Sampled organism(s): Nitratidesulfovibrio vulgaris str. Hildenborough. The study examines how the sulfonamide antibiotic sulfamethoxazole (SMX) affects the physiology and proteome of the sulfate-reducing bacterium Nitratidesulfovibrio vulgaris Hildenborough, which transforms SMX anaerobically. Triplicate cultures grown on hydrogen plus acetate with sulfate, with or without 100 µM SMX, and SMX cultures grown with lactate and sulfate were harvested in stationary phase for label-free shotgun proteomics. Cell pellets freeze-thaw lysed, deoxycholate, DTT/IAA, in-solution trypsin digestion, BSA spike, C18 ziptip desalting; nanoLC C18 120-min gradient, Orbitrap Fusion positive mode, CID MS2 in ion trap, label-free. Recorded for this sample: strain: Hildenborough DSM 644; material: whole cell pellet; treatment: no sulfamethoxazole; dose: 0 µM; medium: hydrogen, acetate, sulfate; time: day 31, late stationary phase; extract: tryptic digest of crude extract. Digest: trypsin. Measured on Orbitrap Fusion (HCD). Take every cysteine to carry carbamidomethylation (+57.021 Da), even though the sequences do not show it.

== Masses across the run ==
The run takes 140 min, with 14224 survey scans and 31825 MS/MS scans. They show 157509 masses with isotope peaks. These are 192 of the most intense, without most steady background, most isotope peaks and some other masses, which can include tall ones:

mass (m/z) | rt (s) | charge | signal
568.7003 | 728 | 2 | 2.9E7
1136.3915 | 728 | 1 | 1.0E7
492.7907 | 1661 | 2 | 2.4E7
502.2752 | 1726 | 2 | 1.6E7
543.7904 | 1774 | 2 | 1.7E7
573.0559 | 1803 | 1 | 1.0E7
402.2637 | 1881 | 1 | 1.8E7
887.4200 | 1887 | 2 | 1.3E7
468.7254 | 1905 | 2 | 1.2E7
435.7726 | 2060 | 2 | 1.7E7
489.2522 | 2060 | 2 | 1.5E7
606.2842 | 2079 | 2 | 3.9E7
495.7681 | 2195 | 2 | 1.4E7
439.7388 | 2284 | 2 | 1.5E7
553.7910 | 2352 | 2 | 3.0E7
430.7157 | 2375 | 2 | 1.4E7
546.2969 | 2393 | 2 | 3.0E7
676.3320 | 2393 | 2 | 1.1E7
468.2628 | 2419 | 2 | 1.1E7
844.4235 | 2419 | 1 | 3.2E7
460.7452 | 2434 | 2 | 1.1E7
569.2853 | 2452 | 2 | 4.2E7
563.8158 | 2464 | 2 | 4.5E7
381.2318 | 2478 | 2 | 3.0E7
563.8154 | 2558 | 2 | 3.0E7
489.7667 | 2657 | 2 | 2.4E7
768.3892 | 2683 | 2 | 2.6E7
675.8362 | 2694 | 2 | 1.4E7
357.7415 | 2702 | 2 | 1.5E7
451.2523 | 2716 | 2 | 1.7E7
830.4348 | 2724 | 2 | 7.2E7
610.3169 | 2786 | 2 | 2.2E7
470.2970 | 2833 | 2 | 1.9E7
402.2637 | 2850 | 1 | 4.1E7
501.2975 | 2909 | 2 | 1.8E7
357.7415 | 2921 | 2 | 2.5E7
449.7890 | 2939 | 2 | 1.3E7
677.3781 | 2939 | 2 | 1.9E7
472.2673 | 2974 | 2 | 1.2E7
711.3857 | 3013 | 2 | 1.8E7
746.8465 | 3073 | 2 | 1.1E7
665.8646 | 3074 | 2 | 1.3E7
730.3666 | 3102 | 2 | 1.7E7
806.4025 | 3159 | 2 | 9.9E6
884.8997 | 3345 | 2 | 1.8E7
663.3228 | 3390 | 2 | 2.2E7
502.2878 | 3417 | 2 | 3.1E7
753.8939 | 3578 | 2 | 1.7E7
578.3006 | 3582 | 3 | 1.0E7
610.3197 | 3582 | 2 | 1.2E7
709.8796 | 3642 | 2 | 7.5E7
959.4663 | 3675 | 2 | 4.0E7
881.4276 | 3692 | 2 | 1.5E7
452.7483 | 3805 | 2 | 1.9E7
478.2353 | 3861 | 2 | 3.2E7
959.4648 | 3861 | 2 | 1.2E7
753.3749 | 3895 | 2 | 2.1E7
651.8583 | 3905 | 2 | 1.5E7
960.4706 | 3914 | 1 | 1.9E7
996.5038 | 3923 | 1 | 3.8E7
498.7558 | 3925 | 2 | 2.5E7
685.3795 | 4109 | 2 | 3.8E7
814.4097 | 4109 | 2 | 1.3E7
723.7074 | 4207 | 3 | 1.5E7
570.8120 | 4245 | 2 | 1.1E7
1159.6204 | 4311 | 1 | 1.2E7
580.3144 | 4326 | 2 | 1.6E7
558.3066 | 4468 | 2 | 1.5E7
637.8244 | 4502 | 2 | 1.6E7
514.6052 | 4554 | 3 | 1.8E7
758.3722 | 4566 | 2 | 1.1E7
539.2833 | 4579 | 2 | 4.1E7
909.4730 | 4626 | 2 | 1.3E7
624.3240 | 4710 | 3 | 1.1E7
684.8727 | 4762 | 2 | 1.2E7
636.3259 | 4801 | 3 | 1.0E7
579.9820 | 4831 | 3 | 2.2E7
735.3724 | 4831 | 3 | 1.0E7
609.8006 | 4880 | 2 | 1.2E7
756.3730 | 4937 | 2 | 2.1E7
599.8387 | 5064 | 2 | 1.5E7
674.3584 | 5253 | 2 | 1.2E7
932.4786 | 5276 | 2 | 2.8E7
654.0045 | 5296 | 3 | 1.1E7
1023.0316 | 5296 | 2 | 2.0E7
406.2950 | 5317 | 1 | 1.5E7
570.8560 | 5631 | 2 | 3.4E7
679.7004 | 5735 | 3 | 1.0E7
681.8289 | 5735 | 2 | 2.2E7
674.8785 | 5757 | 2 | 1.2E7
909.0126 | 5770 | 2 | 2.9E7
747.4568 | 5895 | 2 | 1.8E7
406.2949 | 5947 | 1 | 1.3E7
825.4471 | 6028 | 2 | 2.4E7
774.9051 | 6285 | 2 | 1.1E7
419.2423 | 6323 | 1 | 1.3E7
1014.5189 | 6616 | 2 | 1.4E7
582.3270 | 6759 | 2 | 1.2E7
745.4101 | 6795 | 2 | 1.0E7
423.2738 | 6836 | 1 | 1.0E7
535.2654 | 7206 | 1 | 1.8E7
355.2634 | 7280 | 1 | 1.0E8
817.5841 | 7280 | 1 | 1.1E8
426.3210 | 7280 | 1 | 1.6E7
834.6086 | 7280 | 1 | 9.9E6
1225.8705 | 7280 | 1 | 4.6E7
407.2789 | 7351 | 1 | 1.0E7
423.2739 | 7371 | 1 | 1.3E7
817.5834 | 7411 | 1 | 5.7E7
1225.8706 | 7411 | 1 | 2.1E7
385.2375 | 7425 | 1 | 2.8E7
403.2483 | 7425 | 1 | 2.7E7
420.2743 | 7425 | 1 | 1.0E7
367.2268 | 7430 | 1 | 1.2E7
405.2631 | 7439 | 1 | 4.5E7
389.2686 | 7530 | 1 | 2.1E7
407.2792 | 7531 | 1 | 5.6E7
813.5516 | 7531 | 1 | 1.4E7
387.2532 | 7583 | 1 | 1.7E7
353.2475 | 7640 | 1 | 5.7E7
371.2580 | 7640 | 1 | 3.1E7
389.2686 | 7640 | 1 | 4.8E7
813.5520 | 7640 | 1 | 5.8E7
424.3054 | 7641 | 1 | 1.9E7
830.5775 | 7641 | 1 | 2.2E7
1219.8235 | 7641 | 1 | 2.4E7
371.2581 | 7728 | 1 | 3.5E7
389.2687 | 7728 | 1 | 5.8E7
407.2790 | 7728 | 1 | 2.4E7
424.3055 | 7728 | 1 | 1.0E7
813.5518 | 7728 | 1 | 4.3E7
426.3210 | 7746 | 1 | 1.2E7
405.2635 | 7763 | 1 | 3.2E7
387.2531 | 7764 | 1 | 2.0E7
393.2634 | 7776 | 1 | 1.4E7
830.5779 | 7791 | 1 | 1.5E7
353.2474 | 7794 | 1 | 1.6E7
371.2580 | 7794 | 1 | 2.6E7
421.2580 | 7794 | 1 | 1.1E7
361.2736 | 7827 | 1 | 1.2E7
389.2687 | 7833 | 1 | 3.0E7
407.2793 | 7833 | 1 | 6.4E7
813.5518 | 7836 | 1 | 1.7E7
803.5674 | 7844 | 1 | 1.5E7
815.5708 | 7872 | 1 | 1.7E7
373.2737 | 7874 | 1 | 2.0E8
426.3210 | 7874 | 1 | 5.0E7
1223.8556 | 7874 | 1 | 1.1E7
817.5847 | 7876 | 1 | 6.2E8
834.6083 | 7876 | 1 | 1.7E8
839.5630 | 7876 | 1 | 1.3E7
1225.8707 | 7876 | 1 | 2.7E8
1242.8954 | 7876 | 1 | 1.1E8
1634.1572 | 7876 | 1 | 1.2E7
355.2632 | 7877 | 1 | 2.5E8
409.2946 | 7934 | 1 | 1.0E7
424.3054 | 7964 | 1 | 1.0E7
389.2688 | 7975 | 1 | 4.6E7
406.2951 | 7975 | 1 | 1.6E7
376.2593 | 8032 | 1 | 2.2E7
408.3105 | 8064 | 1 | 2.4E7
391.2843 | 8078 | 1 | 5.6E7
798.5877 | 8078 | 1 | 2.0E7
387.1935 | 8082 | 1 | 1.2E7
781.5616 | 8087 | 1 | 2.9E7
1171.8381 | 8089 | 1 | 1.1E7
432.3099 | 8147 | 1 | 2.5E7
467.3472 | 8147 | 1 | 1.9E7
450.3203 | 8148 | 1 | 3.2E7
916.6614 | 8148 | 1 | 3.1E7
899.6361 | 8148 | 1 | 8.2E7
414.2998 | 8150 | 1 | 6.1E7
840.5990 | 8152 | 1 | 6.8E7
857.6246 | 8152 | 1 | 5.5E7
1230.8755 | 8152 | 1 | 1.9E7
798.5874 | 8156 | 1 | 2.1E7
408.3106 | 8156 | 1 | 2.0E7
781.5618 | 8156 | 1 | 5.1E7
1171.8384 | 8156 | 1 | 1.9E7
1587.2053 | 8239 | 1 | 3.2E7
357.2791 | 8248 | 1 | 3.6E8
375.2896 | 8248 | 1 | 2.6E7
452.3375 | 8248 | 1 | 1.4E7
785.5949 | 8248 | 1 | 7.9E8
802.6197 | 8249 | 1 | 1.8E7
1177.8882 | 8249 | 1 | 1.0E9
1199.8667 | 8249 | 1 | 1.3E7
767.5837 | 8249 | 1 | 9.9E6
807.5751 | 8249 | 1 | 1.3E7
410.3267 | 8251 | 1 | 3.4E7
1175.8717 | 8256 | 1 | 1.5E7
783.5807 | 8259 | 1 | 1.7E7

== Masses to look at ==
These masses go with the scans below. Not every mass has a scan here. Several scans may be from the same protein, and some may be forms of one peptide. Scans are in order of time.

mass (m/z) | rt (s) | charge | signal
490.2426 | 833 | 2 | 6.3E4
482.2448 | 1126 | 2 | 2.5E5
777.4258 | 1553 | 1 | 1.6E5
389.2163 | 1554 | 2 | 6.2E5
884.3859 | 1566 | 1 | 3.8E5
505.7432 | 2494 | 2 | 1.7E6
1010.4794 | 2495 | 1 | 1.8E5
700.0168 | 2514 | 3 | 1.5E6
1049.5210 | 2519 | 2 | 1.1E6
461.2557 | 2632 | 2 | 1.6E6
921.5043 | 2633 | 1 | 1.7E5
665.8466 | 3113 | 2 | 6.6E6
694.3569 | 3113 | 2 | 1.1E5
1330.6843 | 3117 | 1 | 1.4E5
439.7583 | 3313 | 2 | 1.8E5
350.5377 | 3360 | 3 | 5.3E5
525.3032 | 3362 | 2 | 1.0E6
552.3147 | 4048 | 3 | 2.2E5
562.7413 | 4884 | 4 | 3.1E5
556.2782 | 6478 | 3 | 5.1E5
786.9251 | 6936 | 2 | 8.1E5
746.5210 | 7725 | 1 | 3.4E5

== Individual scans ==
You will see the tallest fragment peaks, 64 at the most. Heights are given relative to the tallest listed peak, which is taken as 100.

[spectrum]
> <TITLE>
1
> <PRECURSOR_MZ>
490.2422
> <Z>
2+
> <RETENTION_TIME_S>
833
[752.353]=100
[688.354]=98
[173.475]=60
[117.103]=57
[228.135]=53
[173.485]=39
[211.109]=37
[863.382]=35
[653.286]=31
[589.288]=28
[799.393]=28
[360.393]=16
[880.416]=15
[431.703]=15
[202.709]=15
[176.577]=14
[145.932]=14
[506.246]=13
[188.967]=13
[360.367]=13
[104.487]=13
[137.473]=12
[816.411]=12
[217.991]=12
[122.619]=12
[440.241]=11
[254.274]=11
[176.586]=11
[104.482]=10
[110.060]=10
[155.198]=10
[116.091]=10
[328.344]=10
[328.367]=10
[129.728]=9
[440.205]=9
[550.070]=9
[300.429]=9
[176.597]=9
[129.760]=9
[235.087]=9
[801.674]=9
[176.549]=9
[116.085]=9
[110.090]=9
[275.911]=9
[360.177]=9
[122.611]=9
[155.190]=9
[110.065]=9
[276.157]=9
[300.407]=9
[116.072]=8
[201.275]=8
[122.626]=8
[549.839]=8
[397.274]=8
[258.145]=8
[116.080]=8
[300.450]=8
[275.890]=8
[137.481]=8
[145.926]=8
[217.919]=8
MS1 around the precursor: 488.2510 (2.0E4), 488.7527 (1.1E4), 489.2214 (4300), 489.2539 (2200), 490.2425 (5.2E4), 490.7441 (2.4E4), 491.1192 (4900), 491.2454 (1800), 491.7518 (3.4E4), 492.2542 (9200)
Matched peaks: 276.157: y2 | 506.246: y4 | 653.286: y5 | 752.353: y6 | 880.416: y7 | 228.135: b2 | 258.145: y2-H2O | 589.288: y5-CH4SO | 688.354: y6-CH4SO | 816.411: y7-CH4SO | 863.382: y7-NH3 | 431.703: y7-H2O 2+ | 211.109: b2-NH3
Potential peptides:
- VQVM[+15.9949]TEEK, 99%

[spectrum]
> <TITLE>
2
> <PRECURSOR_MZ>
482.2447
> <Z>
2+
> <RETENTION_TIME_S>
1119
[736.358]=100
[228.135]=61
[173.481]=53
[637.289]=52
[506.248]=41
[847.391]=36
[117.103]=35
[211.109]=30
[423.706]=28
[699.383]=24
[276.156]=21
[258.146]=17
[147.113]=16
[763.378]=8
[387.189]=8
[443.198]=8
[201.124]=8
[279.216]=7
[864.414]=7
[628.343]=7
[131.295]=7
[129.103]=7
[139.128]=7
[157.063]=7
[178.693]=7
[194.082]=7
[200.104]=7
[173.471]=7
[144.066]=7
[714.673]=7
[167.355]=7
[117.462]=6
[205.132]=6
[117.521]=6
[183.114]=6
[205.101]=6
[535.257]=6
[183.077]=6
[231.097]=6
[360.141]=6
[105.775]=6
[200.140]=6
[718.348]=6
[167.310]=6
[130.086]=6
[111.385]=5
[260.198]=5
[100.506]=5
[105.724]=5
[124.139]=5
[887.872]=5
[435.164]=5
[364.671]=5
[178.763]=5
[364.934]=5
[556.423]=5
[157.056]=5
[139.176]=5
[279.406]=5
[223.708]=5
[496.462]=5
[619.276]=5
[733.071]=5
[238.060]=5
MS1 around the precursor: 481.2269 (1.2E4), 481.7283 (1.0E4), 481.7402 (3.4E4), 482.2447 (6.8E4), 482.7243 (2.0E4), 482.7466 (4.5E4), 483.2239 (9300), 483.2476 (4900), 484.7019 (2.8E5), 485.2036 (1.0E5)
Against scan 1, the neutral mass is about 16.00 Da lighter. Shared peaks include that scan's b2, y2 and y4. Moved by the same mass: that scan's y5 to 637.289, y6 to 736.358, y7 to 864.414.
Matched peaks: 147.113: y1 | 276.156: y2 | 506.248: y4 | 637.289: y5 | 736.358: y6 | 864.414: y7 | 228.135: b2 | 129.103: y1-H2O | 130.086: y1-NH3 | 258.146: y2-H2O | 387.189: y3-H2O | 619.276: y5-H2O | 718.348: y6-H2O | 847.391: y7-NH3 | 423.706: y7-H2O 2+ | 211.109: b2-NH3 | 200.140: a2 | 231.097: internal TE | 360.141: internal TEE
Potential peptides:
- VQVMTEEK, 99%

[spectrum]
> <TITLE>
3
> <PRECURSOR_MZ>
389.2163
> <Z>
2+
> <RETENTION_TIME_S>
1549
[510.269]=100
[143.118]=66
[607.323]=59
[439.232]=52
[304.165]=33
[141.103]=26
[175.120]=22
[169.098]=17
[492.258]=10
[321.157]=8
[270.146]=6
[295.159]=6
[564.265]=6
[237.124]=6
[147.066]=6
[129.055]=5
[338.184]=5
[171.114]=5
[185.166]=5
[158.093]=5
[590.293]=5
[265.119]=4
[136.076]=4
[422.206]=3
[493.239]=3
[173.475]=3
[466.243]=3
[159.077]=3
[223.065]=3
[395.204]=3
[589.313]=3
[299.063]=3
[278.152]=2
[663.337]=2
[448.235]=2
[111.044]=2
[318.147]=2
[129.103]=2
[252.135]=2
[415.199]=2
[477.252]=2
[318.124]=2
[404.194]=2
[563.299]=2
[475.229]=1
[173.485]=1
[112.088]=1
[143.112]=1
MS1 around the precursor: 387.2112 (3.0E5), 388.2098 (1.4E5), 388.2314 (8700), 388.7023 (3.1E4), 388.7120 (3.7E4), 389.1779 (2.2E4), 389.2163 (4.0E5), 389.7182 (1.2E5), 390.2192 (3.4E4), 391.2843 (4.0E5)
Matched peaks: 175.120: y1 | 338.184: y2 | 439.232: y3 | 510.269: y4 | 607.323: y5 | 304.165: y5 2+ | 171.114: b2 | 158.093: y1-NH3 | 321.157: y2-NH3 | 422.206: y3-NH3 | 492.258: y4-H2O | 493.239: y4-NH3 | 589.313: y5-H2O | 590.293: y5-NH3 | 295.159: y5-H2O 2+ | 143.118: a2 | 141.103: internal PA-CO | 169.098: internal PA | 237.124: internal TY-CO | 252.135: internal PAT-H2O | 265.119: internal TY | 270.146: internal PAT | 112.088: imm. R-NH3 | 136.076: imm. Y
Potential peptides:
- GIPATYR, 90%

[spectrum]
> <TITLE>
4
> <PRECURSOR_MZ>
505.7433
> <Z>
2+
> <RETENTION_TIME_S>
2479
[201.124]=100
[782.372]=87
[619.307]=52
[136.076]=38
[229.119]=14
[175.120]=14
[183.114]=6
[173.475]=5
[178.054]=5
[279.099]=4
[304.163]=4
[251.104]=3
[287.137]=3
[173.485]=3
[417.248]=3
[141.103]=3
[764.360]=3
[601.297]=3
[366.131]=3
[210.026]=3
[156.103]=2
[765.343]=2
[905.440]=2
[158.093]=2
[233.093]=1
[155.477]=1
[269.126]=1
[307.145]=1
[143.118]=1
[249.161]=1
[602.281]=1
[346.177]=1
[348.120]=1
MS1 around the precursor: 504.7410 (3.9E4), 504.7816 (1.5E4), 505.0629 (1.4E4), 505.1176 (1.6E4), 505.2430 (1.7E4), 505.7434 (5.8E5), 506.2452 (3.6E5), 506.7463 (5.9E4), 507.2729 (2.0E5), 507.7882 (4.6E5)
Matched peaks: 175.120: y1 | 304.163: y2 | 417.248: y3 | 619.307: y5 | 782.372: y6 | 229.119: b2 | 158.093: y1-NH3 | 287.137: y2-NH3 | 601.297: y5-H2O | 602.281: y5-NH3 | 764.360: y6-H2O | 765.343: y6-NH3 | 201.124: a2 | 251.104: internal YD-CO | 279.099: internal YD | 348.120: internal YDS-H2O | 366.131: internal YDS | 136.076: imm. Y
Potential peptides:
- DLYDSIER, 90%

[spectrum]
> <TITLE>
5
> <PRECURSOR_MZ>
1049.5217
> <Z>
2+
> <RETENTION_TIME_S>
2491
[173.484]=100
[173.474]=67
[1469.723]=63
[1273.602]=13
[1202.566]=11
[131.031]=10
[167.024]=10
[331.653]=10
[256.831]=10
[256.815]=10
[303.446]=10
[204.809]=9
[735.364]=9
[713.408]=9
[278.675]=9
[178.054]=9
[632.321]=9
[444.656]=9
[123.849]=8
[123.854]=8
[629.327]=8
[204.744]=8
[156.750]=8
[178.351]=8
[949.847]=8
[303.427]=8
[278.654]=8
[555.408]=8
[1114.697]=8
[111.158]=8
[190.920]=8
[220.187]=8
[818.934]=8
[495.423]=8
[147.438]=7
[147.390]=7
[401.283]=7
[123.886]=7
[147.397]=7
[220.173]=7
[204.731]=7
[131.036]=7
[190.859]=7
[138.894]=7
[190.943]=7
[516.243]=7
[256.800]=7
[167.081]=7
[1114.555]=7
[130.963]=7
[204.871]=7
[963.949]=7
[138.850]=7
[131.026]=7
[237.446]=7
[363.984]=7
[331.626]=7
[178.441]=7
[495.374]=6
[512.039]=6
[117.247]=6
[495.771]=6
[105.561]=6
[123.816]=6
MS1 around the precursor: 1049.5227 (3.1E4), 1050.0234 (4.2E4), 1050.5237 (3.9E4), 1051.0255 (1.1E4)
Matched peaks: 632.321: y6 | 1202.566: y11 | 1273.602: y12 | 1469.723: y14 | 735.364: y14 2+ | 629.327: b7
Potential peptides:
- LTTNAGAPVADNQNVMTAGPR, 60%
- other, 40%

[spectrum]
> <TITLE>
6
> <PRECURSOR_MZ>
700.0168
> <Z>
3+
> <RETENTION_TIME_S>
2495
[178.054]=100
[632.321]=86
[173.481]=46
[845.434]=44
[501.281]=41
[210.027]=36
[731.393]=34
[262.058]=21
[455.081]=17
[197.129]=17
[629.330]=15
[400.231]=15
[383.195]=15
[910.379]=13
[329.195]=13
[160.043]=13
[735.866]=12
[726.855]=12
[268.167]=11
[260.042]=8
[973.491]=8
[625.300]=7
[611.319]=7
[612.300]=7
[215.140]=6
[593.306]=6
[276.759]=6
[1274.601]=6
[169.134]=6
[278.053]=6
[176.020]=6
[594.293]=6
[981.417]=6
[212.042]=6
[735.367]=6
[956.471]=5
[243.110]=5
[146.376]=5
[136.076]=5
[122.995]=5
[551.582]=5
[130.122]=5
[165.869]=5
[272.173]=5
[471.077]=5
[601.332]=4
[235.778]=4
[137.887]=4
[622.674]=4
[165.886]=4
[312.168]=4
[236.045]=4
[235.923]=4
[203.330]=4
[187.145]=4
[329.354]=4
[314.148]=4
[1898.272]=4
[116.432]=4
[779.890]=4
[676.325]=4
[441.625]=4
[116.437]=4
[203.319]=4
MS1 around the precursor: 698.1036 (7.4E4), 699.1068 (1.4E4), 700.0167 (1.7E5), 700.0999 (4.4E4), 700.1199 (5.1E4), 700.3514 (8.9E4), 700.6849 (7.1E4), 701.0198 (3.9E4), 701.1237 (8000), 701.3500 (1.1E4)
Matched peaks: 272.173: y2 | 329.195: y3 | 400.231: y4 | 501.281: y5 | 632.321: y6 | 731.393: y7 | 845.434: y8 | 973.491: y9 | 735.367: y14 2+ | 215.140: b2 | 629.330: b7 | 312.168: y3-NH3 | 956.471: y9-NH3 | 726.855: y14-NH3 2+ | 197.129: b2-H2O | 611.319: b7-H2O | 612.300: b7-NH3 | 187.145: a2 | 601.332: a7 | 243.110: internal NQ | 268.167: internal APV | 314.148: internal NAGA | 383.195: internal PVAD | 625.300: internal PVADNQ
Potential peptides:
- LTTNAGAPVADNQNVMTAGPR, 99%

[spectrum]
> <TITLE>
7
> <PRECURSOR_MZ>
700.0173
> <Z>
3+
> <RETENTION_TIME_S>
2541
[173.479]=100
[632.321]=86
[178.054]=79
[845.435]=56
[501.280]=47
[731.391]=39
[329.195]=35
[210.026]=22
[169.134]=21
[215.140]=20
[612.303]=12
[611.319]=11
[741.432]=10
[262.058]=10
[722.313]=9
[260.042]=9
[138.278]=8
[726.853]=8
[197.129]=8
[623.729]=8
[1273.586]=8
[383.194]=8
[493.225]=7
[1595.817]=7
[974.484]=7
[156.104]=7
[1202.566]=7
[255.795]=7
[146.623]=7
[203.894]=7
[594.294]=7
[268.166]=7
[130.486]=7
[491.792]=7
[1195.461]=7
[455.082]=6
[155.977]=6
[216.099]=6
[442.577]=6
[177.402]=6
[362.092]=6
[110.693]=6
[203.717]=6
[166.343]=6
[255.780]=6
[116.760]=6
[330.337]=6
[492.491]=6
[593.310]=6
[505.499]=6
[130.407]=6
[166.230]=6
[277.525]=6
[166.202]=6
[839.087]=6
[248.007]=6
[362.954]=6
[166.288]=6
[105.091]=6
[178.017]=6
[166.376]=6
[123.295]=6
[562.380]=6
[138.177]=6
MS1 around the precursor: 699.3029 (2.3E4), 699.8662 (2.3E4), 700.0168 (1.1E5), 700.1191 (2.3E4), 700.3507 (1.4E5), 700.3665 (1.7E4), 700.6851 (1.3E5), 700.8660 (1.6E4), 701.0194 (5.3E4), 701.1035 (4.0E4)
The same precursor as scan 6. Recurring here: scan 6's b2, y3, y5, y6, y7 and y8.
Matched peaks: 329.195: y3 | 501.280: y5 | 632.321: y6 | 731.391: y7 | 845.435: y8 | 1202.566: y11 | 215.140: b2 | 726.853: y14-NH3 2+ | 197.129: b2-H2O | 611.319: b7-H2O | 612.303: b7-NH3 | 268.166: internal APV | 383.194: internal PVAD
Potential peptides:
- LTTNAGAPVADNQNVMTAGPR, 90%

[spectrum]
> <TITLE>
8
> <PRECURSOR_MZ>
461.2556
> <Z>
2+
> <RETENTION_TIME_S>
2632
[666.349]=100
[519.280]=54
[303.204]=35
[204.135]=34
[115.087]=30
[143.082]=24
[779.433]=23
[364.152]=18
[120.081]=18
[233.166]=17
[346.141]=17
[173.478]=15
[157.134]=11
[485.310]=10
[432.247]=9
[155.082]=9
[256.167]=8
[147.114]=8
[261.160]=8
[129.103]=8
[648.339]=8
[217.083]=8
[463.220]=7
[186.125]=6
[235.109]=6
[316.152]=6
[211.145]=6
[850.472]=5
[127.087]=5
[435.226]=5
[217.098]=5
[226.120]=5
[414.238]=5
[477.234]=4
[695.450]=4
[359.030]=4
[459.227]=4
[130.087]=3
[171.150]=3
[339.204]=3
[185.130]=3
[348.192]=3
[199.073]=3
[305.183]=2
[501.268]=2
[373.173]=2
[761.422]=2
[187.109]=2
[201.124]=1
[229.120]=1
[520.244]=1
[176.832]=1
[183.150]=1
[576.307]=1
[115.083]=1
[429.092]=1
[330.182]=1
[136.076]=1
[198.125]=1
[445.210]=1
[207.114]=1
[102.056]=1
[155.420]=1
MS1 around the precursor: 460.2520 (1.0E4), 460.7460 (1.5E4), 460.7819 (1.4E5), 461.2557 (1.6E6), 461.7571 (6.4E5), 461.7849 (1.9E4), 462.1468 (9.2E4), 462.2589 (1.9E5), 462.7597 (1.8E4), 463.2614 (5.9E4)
Matched peaks: 147.114: y1 | 204.135: y2 | 303.204: y3 | 432.247: y4 | 519.280: y5 | 666.349: y6 | 779.433: y7 | 850.472: y8 | 143.082: b2 | 256.167: b3 | 129.103: y1-H2O | 130.087: y1-NH3 | 186.125: y2-H2O | 187.109: y2-NH3 | 414.238: y4-H2O | 501.268: y5-H2O | 648.339: y6-H2O | 761.422: y7-H2O | 115.087: a2 | 157.134: internal AI-CO | 185.130: internal AI | 199.073: internal SE-H2O | 201.124: internal EV-CO | 207.114: internal FS-CO | 217.083: internal SE | 217.098: internal FS-H2O | 229.120: internal EV | 233.166: internal IF-CO | 235.109: internal FS | 261.160: internal IF | 316.152: internal SEV | 330.182: internal IFS-H2O | 346.141: internal FSE-H2O | 348.192: internal IFS | 364.152: internal FSE | 373.173: internal SEVG | 463.220: internal FSEV | 477.234: internal IFSE | 102.056: imm. E | 120.081: imm. F
Potential peptides:
- AAIFSEVGK, 99%

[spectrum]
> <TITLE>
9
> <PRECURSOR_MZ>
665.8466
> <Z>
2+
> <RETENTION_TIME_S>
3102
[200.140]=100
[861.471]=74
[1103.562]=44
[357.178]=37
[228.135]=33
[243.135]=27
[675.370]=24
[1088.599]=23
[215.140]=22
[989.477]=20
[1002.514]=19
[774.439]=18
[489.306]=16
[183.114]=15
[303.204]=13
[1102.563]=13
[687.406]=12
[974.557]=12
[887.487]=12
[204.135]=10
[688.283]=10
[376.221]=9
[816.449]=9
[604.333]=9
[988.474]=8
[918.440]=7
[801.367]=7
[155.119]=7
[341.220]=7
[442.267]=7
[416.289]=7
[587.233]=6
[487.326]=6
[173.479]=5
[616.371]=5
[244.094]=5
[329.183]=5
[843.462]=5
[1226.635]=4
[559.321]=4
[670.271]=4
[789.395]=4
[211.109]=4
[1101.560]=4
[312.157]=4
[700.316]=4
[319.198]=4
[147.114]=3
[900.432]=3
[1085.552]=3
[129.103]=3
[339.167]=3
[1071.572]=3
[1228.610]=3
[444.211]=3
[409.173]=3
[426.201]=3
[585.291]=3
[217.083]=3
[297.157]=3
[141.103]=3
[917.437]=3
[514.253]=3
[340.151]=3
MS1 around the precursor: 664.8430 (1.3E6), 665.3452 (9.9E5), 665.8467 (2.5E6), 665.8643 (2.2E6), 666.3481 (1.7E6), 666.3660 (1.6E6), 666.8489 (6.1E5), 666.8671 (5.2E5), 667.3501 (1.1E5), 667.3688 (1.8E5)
Matched peaks: 147.114: y1 | 204.135: y2 | 303.204: y3 | 416.289: y4 | 487.326: y5 | 616.371: y6 | 687.406: y7 | 816.449: y8 | 887.487: y9 | 1002.514: y10 | 1103.562: y11 | 228.135: b2 | 329.183: b3 | 444.211: b4 | 129.103: y1-H2O | 1085.552: y11-H2O | 211.109: b2-NH3 | 312.157: b3-NH3 | 426.201: b4-H2O | 200.140: a2 | 341.220: internal AIVG
Potential peptides:
- NLTDAEAEAIVGK, 99%
Probable second peptide in the scan: LENISVADLGTAK (2+, m/z 665.86): 243.135: b2 | 319.198: y3 | 357.178: b3 | 376.221: y4 | 489.306: y5 | 604.333: y6 | 675.370: y7 | 774.439: y8 | 861.471: y9 | 974.557: y10 | 1088.599: y11

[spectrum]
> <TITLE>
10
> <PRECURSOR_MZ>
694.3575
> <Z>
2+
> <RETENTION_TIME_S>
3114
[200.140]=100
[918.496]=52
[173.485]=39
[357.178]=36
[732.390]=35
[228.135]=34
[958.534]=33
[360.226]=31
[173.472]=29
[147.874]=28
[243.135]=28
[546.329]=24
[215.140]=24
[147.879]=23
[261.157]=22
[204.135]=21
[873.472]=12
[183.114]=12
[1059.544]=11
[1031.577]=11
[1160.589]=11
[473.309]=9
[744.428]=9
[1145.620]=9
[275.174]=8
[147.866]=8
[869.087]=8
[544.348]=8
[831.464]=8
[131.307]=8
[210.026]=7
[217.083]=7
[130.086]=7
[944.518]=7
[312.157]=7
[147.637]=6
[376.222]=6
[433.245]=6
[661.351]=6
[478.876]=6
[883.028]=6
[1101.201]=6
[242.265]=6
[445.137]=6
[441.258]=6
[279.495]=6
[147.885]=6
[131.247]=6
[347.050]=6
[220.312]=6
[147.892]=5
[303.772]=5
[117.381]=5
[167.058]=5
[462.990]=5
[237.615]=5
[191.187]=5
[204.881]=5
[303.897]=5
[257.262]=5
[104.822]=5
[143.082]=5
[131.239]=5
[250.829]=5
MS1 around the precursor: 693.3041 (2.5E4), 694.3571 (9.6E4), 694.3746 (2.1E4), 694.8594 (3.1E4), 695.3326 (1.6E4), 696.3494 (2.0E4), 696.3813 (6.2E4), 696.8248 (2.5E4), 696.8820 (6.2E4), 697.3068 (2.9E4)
Matched peaks: none made
Potential peptides: unidentified

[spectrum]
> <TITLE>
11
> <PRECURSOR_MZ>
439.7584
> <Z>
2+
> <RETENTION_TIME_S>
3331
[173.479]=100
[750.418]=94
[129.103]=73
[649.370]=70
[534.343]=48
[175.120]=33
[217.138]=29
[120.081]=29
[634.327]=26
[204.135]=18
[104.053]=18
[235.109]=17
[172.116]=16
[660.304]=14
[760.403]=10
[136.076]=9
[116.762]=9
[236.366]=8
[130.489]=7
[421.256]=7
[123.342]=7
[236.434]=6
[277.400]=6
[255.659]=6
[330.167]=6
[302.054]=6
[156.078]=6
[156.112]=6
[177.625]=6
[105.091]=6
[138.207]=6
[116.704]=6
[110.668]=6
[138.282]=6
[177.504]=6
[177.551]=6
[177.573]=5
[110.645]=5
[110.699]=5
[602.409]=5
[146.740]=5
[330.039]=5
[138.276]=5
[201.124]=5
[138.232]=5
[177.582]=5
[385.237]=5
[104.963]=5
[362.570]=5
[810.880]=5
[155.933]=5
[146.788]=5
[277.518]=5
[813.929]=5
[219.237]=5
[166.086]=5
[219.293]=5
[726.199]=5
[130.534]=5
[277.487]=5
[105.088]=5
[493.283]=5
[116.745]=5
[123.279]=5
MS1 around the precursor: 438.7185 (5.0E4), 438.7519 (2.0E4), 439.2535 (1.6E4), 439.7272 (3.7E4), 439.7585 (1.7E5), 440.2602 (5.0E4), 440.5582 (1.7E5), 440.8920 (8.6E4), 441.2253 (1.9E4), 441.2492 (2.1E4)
Matched peaks: 175.120: y1 | 421.256: y3 | 534.343: y4 | 649.370: y5 | 750.418: y6 | 330.167: internal TDL | 120.081: imm. F
Potential peptides:
- KTDLFVR, 90%

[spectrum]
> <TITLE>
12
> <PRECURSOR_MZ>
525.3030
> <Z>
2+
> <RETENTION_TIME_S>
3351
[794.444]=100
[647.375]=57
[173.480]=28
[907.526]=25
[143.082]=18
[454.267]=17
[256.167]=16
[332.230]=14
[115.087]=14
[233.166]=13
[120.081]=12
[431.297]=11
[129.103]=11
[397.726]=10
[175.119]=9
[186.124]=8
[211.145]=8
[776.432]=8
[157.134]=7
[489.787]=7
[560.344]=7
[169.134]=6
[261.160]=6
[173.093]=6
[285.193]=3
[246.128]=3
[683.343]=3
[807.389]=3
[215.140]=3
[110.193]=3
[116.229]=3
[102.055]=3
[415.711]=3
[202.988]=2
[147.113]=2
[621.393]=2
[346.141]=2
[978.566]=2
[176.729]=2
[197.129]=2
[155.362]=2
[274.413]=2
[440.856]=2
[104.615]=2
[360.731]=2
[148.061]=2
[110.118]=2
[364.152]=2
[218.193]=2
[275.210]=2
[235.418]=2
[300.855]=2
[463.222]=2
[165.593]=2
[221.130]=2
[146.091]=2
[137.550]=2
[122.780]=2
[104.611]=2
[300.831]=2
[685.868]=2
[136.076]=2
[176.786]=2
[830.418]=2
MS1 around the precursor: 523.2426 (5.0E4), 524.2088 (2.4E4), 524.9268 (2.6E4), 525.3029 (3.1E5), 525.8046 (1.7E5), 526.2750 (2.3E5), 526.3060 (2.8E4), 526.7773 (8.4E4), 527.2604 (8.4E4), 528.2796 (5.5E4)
Relative to scan 8, the neutral mass is about 128.09 Da heavier. The peaks in common include scan 8's b2, b3 and y1. Shifted by that mass: scan 8's y2 to 332.230 (y3 here), y3 to 431.297 (y4 here), y4 to 560.344 (y5 here), y5 to 647.375 (y6 here), y6 to 794.444 (y7 here).
Matched peaks: 147.113: y1 | 275.210: y2 | 332.230: y3 | 431.297: y4 | 560.344: y5 | 647.375: y6 | 794.444: y7 | 397.726: y7 2+ | 907.526: y8 | 454.267: y8 2+ | 978.566: y9 | 489.787: y9 2+ | 143.082: b2 | 256.167: b3 | 129.103: y1-H2O | 776.432: y7-H2O | 115.087: a2 | 186.124: internal GK | 233.166: internal IF-CO | 261.160: internal IF | 285.193: internal VGK | 346.141: internal FSE-H2O | 364.152: internal FSE | 463.222: internal FSEV | 102.055: imm. E | 120.081: imm. F
Potential peptides:
- AAIFSEVGKK, 99%

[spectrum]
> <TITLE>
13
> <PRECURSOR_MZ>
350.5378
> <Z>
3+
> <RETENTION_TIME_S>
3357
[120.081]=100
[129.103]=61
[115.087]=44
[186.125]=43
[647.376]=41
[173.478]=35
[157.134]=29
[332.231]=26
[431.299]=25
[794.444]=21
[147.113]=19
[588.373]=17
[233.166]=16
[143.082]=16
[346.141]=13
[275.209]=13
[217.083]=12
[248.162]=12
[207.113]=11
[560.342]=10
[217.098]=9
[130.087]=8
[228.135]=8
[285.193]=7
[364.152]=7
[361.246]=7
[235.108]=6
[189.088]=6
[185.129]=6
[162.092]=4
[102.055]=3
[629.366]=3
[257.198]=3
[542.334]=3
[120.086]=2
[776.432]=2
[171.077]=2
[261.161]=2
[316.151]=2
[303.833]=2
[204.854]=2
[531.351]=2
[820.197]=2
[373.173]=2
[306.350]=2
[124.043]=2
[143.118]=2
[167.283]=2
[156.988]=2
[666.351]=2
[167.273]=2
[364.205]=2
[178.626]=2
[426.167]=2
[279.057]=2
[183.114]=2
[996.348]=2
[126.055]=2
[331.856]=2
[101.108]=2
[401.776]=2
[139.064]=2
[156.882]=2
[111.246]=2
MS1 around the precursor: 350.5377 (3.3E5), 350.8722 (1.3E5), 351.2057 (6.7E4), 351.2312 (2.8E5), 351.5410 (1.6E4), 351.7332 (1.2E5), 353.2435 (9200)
Same neutral mass as scan 12, in a different charge state and at about the same time. Shared peaks include scan 12's b2, y1, y2, y3, y4, y5, y6 and y7.
Matched peaks: 147.113: y1 | 275.209: y2 | 332.231: y3 | 431.299: y4 | 560.342: y5 | 647.376: y6 | 794.444: y7 | 143.082: b2 | 129.103: y1-H2O | 130.087: y1-NH3 | 257.198: y2-H2O | 542.334: y5-H2O | 629.366: y6-H2O | 776.432: y7-H2O | 115.087: a2 | 157.134: internal AI-CO | 185.129: internal AI | 186.125: internal GK | 189.088: internal SE-CO | 207.113: internal FS-CO | 217.083: internal SE | 217.098: internal FS-H2O | 233.166: internal IF-CO | 235.108: internal FS | 261.161: internal IF | 285.193: internal VGK | 316.151: internal SEV | 346.141: internal FSE-H2O | 364.152: internal FSE | 373.173: internal SEVG | 101.108: imm. K | 102.055: imm. E | 120.081: imm. F
Potential peptides:
- AAIFSEVGKK, 99%
Probable second peptide in the scan: LGGLLTK (2+, m/z 351.23): 228.135: b3 | 248.162: y2 | 361.246: y3 | 531.351: y5 | 588.373: y6

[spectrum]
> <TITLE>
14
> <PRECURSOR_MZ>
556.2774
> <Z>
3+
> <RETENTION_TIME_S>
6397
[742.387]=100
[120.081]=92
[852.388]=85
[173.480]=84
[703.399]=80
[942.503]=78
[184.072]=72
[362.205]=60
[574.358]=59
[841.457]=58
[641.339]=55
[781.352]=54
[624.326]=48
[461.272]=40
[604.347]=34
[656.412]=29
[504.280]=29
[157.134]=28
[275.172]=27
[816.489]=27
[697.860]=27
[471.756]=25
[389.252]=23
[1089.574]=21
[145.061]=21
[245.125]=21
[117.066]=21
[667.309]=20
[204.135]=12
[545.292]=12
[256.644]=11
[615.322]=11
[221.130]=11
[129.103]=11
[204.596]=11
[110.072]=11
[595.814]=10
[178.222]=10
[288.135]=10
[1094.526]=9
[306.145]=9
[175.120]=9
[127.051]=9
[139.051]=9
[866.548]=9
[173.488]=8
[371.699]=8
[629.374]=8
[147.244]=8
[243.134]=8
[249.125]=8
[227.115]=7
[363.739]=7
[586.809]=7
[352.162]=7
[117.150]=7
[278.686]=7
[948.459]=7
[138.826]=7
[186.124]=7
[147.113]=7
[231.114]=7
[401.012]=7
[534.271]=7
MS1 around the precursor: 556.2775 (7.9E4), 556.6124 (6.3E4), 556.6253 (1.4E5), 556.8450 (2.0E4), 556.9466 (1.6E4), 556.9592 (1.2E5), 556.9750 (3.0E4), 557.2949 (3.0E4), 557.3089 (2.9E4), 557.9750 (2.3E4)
Matched peaks: 175.120: y1 | 389.252: y3 | 504.280: y4 | 641.339: y5 | 742.387: y6 | 371.699: y6 2+ | 841.457: y7 | 942.503: y8 | 471.756: y8 2+ | 1089.574: y9 | 545.292: y9 2+ | 595.814: y10 2+ | 624.326: y11 2+ | 697.860: y12 2+ | 145.061: b2 | 186.124: y3-H2O 2+ | 586.809: y10-H2O 2+ | 615.322: y11-H2O 2+ | 127.051: b2-H2O | 184.072: b3-H2O | 117.066: a2 | 221.130: internal TF-CO | 231.114: internal TF-H2O | 249.125: internal TF | 288.135: internal FGT-H2O | 306.145: internal FGT | 110.072: imm. H | 120.081: imm. F
Potential peptides:
- GSGAFGTFTVTHDITR, 99%
Probable second peptide in the scan: VHDSLDNALELVSAGK (3+, m/z 556.63): 147.113: y1 | 204.135: y2 | 275.172: y3 | 352.162: b3 | 362.205: y4 | 461.272: y5 | 574.358: y6 | 667.309: b6 | 703.399: y7 | 781.352: b7 | 816.489: y8 | 852.388: b8

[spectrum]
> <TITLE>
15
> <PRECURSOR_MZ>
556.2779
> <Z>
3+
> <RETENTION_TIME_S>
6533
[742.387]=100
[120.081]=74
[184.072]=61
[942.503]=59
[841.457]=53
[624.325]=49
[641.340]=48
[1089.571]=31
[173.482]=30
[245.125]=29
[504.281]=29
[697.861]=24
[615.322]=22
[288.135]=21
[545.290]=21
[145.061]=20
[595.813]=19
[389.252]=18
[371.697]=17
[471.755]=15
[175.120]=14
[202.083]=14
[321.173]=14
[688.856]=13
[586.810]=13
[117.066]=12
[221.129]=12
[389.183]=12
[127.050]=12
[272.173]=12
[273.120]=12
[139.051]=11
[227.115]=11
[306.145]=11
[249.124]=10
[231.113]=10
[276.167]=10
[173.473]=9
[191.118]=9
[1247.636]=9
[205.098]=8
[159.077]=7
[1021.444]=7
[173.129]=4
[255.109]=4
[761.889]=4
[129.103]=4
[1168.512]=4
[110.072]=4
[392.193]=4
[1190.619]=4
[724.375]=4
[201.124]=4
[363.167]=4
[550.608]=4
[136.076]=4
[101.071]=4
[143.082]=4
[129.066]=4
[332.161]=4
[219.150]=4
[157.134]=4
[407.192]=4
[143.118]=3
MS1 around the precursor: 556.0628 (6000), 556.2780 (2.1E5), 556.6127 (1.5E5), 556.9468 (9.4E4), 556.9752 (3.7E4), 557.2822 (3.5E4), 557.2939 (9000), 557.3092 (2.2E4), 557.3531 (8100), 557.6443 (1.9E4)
Same precursor as scan 14, but 2 min later. Shared peaks include scan 14's y7, y8, y8 2+, y9, y9 2+, y10 2+, y11 2+ and y12 2+.
Matched peaks: 175.120: y1 | 276.167: y2 | 389.252: y3 | 504.281: y4 | 641.340: y5 | 321.173: y5 2+ | 742.387: y6 | 371.697: y6 2+ | 841.457: y7 | 942.503: y8 | 471.755: y8 2+ | 1089.571: y9 | 545.290: y9 2+ | 1190.619: y10 | 595.813: y10 2+ | 1247.636: y11 | 624.325: y11 2+ | 697.861: y12 2+ | 761.889: y14 2+ | 145.061: b2 | 202.083: b3 | 273.120: b4 | 724.375: y6-H2O | 586.810: y10-H2O 2+ | 615.322: y11-H2O 2+ | 688.856: y12-H2O 2+ | 127.050: b2-H2O | 184.072: b3-H2O | 255.109: b4-H2O | 117.066: a2 | 245.125: a4 | 550.608: parent-NH3 3+ | 101.071: internal GA-CO | 129.066: internal GA | 159.077: internal GT | 173.129: internal TV-CO | 201.124: internal TV | 205.098: internal FG | 221.129: internal TF-CO | 231.113: internal TF-H2O | 249.124: internal TF | 288.135: internal FGT-H2O | 306.145: internal FGT | 363.167: internal SGAF | 407.192: internal GTFT | 110.072: imm. H | 120.081: imm. F
Potential peptides:
- GSGAFGTFTVTHDITR, 99%

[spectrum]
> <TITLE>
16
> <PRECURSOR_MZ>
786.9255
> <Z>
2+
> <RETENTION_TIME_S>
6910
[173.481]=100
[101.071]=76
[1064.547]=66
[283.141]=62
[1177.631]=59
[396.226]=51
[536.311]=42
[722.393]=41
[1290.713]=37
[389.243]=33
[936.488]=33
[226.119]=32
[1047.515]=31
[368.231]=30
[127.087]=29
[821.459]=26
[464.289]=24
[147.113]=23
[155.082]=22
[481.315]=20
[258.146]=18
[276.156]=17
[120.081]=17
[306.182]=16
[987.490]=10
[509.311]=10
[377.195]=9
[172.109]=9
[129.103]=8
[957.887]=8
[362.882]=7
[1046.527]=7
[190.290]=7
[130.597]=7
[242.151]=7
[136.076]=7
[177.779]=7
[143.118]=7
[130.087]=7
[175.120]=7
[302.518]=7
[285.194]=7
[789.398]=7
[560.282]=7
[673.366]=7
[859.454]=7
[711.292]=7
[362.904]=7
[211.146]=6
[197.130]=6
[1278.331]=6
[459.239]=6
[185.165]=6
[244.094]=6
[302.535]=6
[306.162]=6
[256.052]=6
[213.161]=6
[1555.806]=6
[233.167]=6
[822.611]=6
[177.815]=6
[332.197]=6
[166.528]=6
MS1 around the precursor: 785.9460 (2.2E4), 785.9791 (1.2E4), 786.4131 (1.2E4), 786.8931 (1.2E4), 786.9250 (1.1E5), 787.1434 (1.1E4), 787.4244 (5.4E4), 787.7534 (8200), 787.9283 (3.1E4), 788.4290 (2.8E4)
Matched peaks: 147.113: y1 | 276.156: y2 | 389.243: y3 | 536.311: y4 | 722.393: y5 | 821.459: y6 | 936.488: y7 | 1064.547: y8 | 1177.631: y9 | 1290.713: y10 | 155.082: b2 | 283.141: b3 | 396.226: b4 | 509.311: b5 | 129.103: y1-H2O | 130.087: y1-NH3 | 258.146: y2-H2O | 1046.527: y8-H2O | 1047.515: y8-NH3 | 127.087: a2 | 368.231: a4 | 481.315: a5 | 226.119: internal PQ | 242.151: internal QL | 244.094: internal QD | 101.071: imm. Q | 120.081: imm. F
Potential peptides:
- GPQLLQDVWFLEK, 99%

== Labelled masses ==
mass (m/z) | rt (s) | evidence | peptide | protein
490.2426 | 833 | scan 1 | VQVM[+15.9949]TEEK | katA
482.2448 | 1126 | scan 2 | VQVMTEEK | katA
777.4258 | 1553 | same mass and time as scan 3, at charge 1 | GIPATYR | katA
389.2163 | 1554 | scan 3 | GIPATYR | katA
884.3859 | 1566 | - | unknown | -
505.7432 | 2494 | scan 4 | DLYDSIER | katA
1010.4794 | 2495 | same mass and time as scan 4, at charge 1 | DLYDSIER | katA
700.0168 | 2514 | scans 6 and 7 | LTTNAGAPVADNQNVMTAGPR | katA
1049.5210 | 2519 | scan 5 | LTTNAGAPVADNQNVMTAGPR (uncertain) | katA, if the peptide is right
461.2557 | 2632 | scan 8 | AAIFSEVGK | katA
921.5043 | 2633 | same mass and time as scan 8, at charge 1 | AAIFSEVGK | katA
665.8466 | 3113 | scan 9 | NLTDAEAEAIVGK | katA
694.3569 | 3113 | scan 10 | unknown | -
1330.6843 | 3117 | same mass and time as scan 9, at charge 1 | NLTDAEAEAIVGK | katA
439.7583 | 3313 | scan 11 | KTDLFVR | katA
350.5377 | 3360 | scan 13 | AAIFSEVGKK | katA
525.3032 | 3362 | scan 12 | AAIFSEVGKK | katA
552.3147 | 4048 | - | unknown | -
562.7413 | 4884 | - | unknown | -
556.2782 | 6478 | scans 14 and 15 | GSGAFGTFTVTHDITR | katA
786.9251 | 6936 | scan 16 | GPQLLQDVWFLEK | katA
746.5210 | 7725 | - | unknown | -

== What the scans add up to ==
- Scans 1, 2, 3, 4, 6, 7, 8, 9, 11, 12, 13, 14, 15 and 16: 10 peptides of Catalase (katA, Q72WJ8). These scans cover residues 6-39, 57-72, 76-91, 183-189, 223-235, 243-250 and 260-267 of its 485 residues. Scan 5 may belong here too.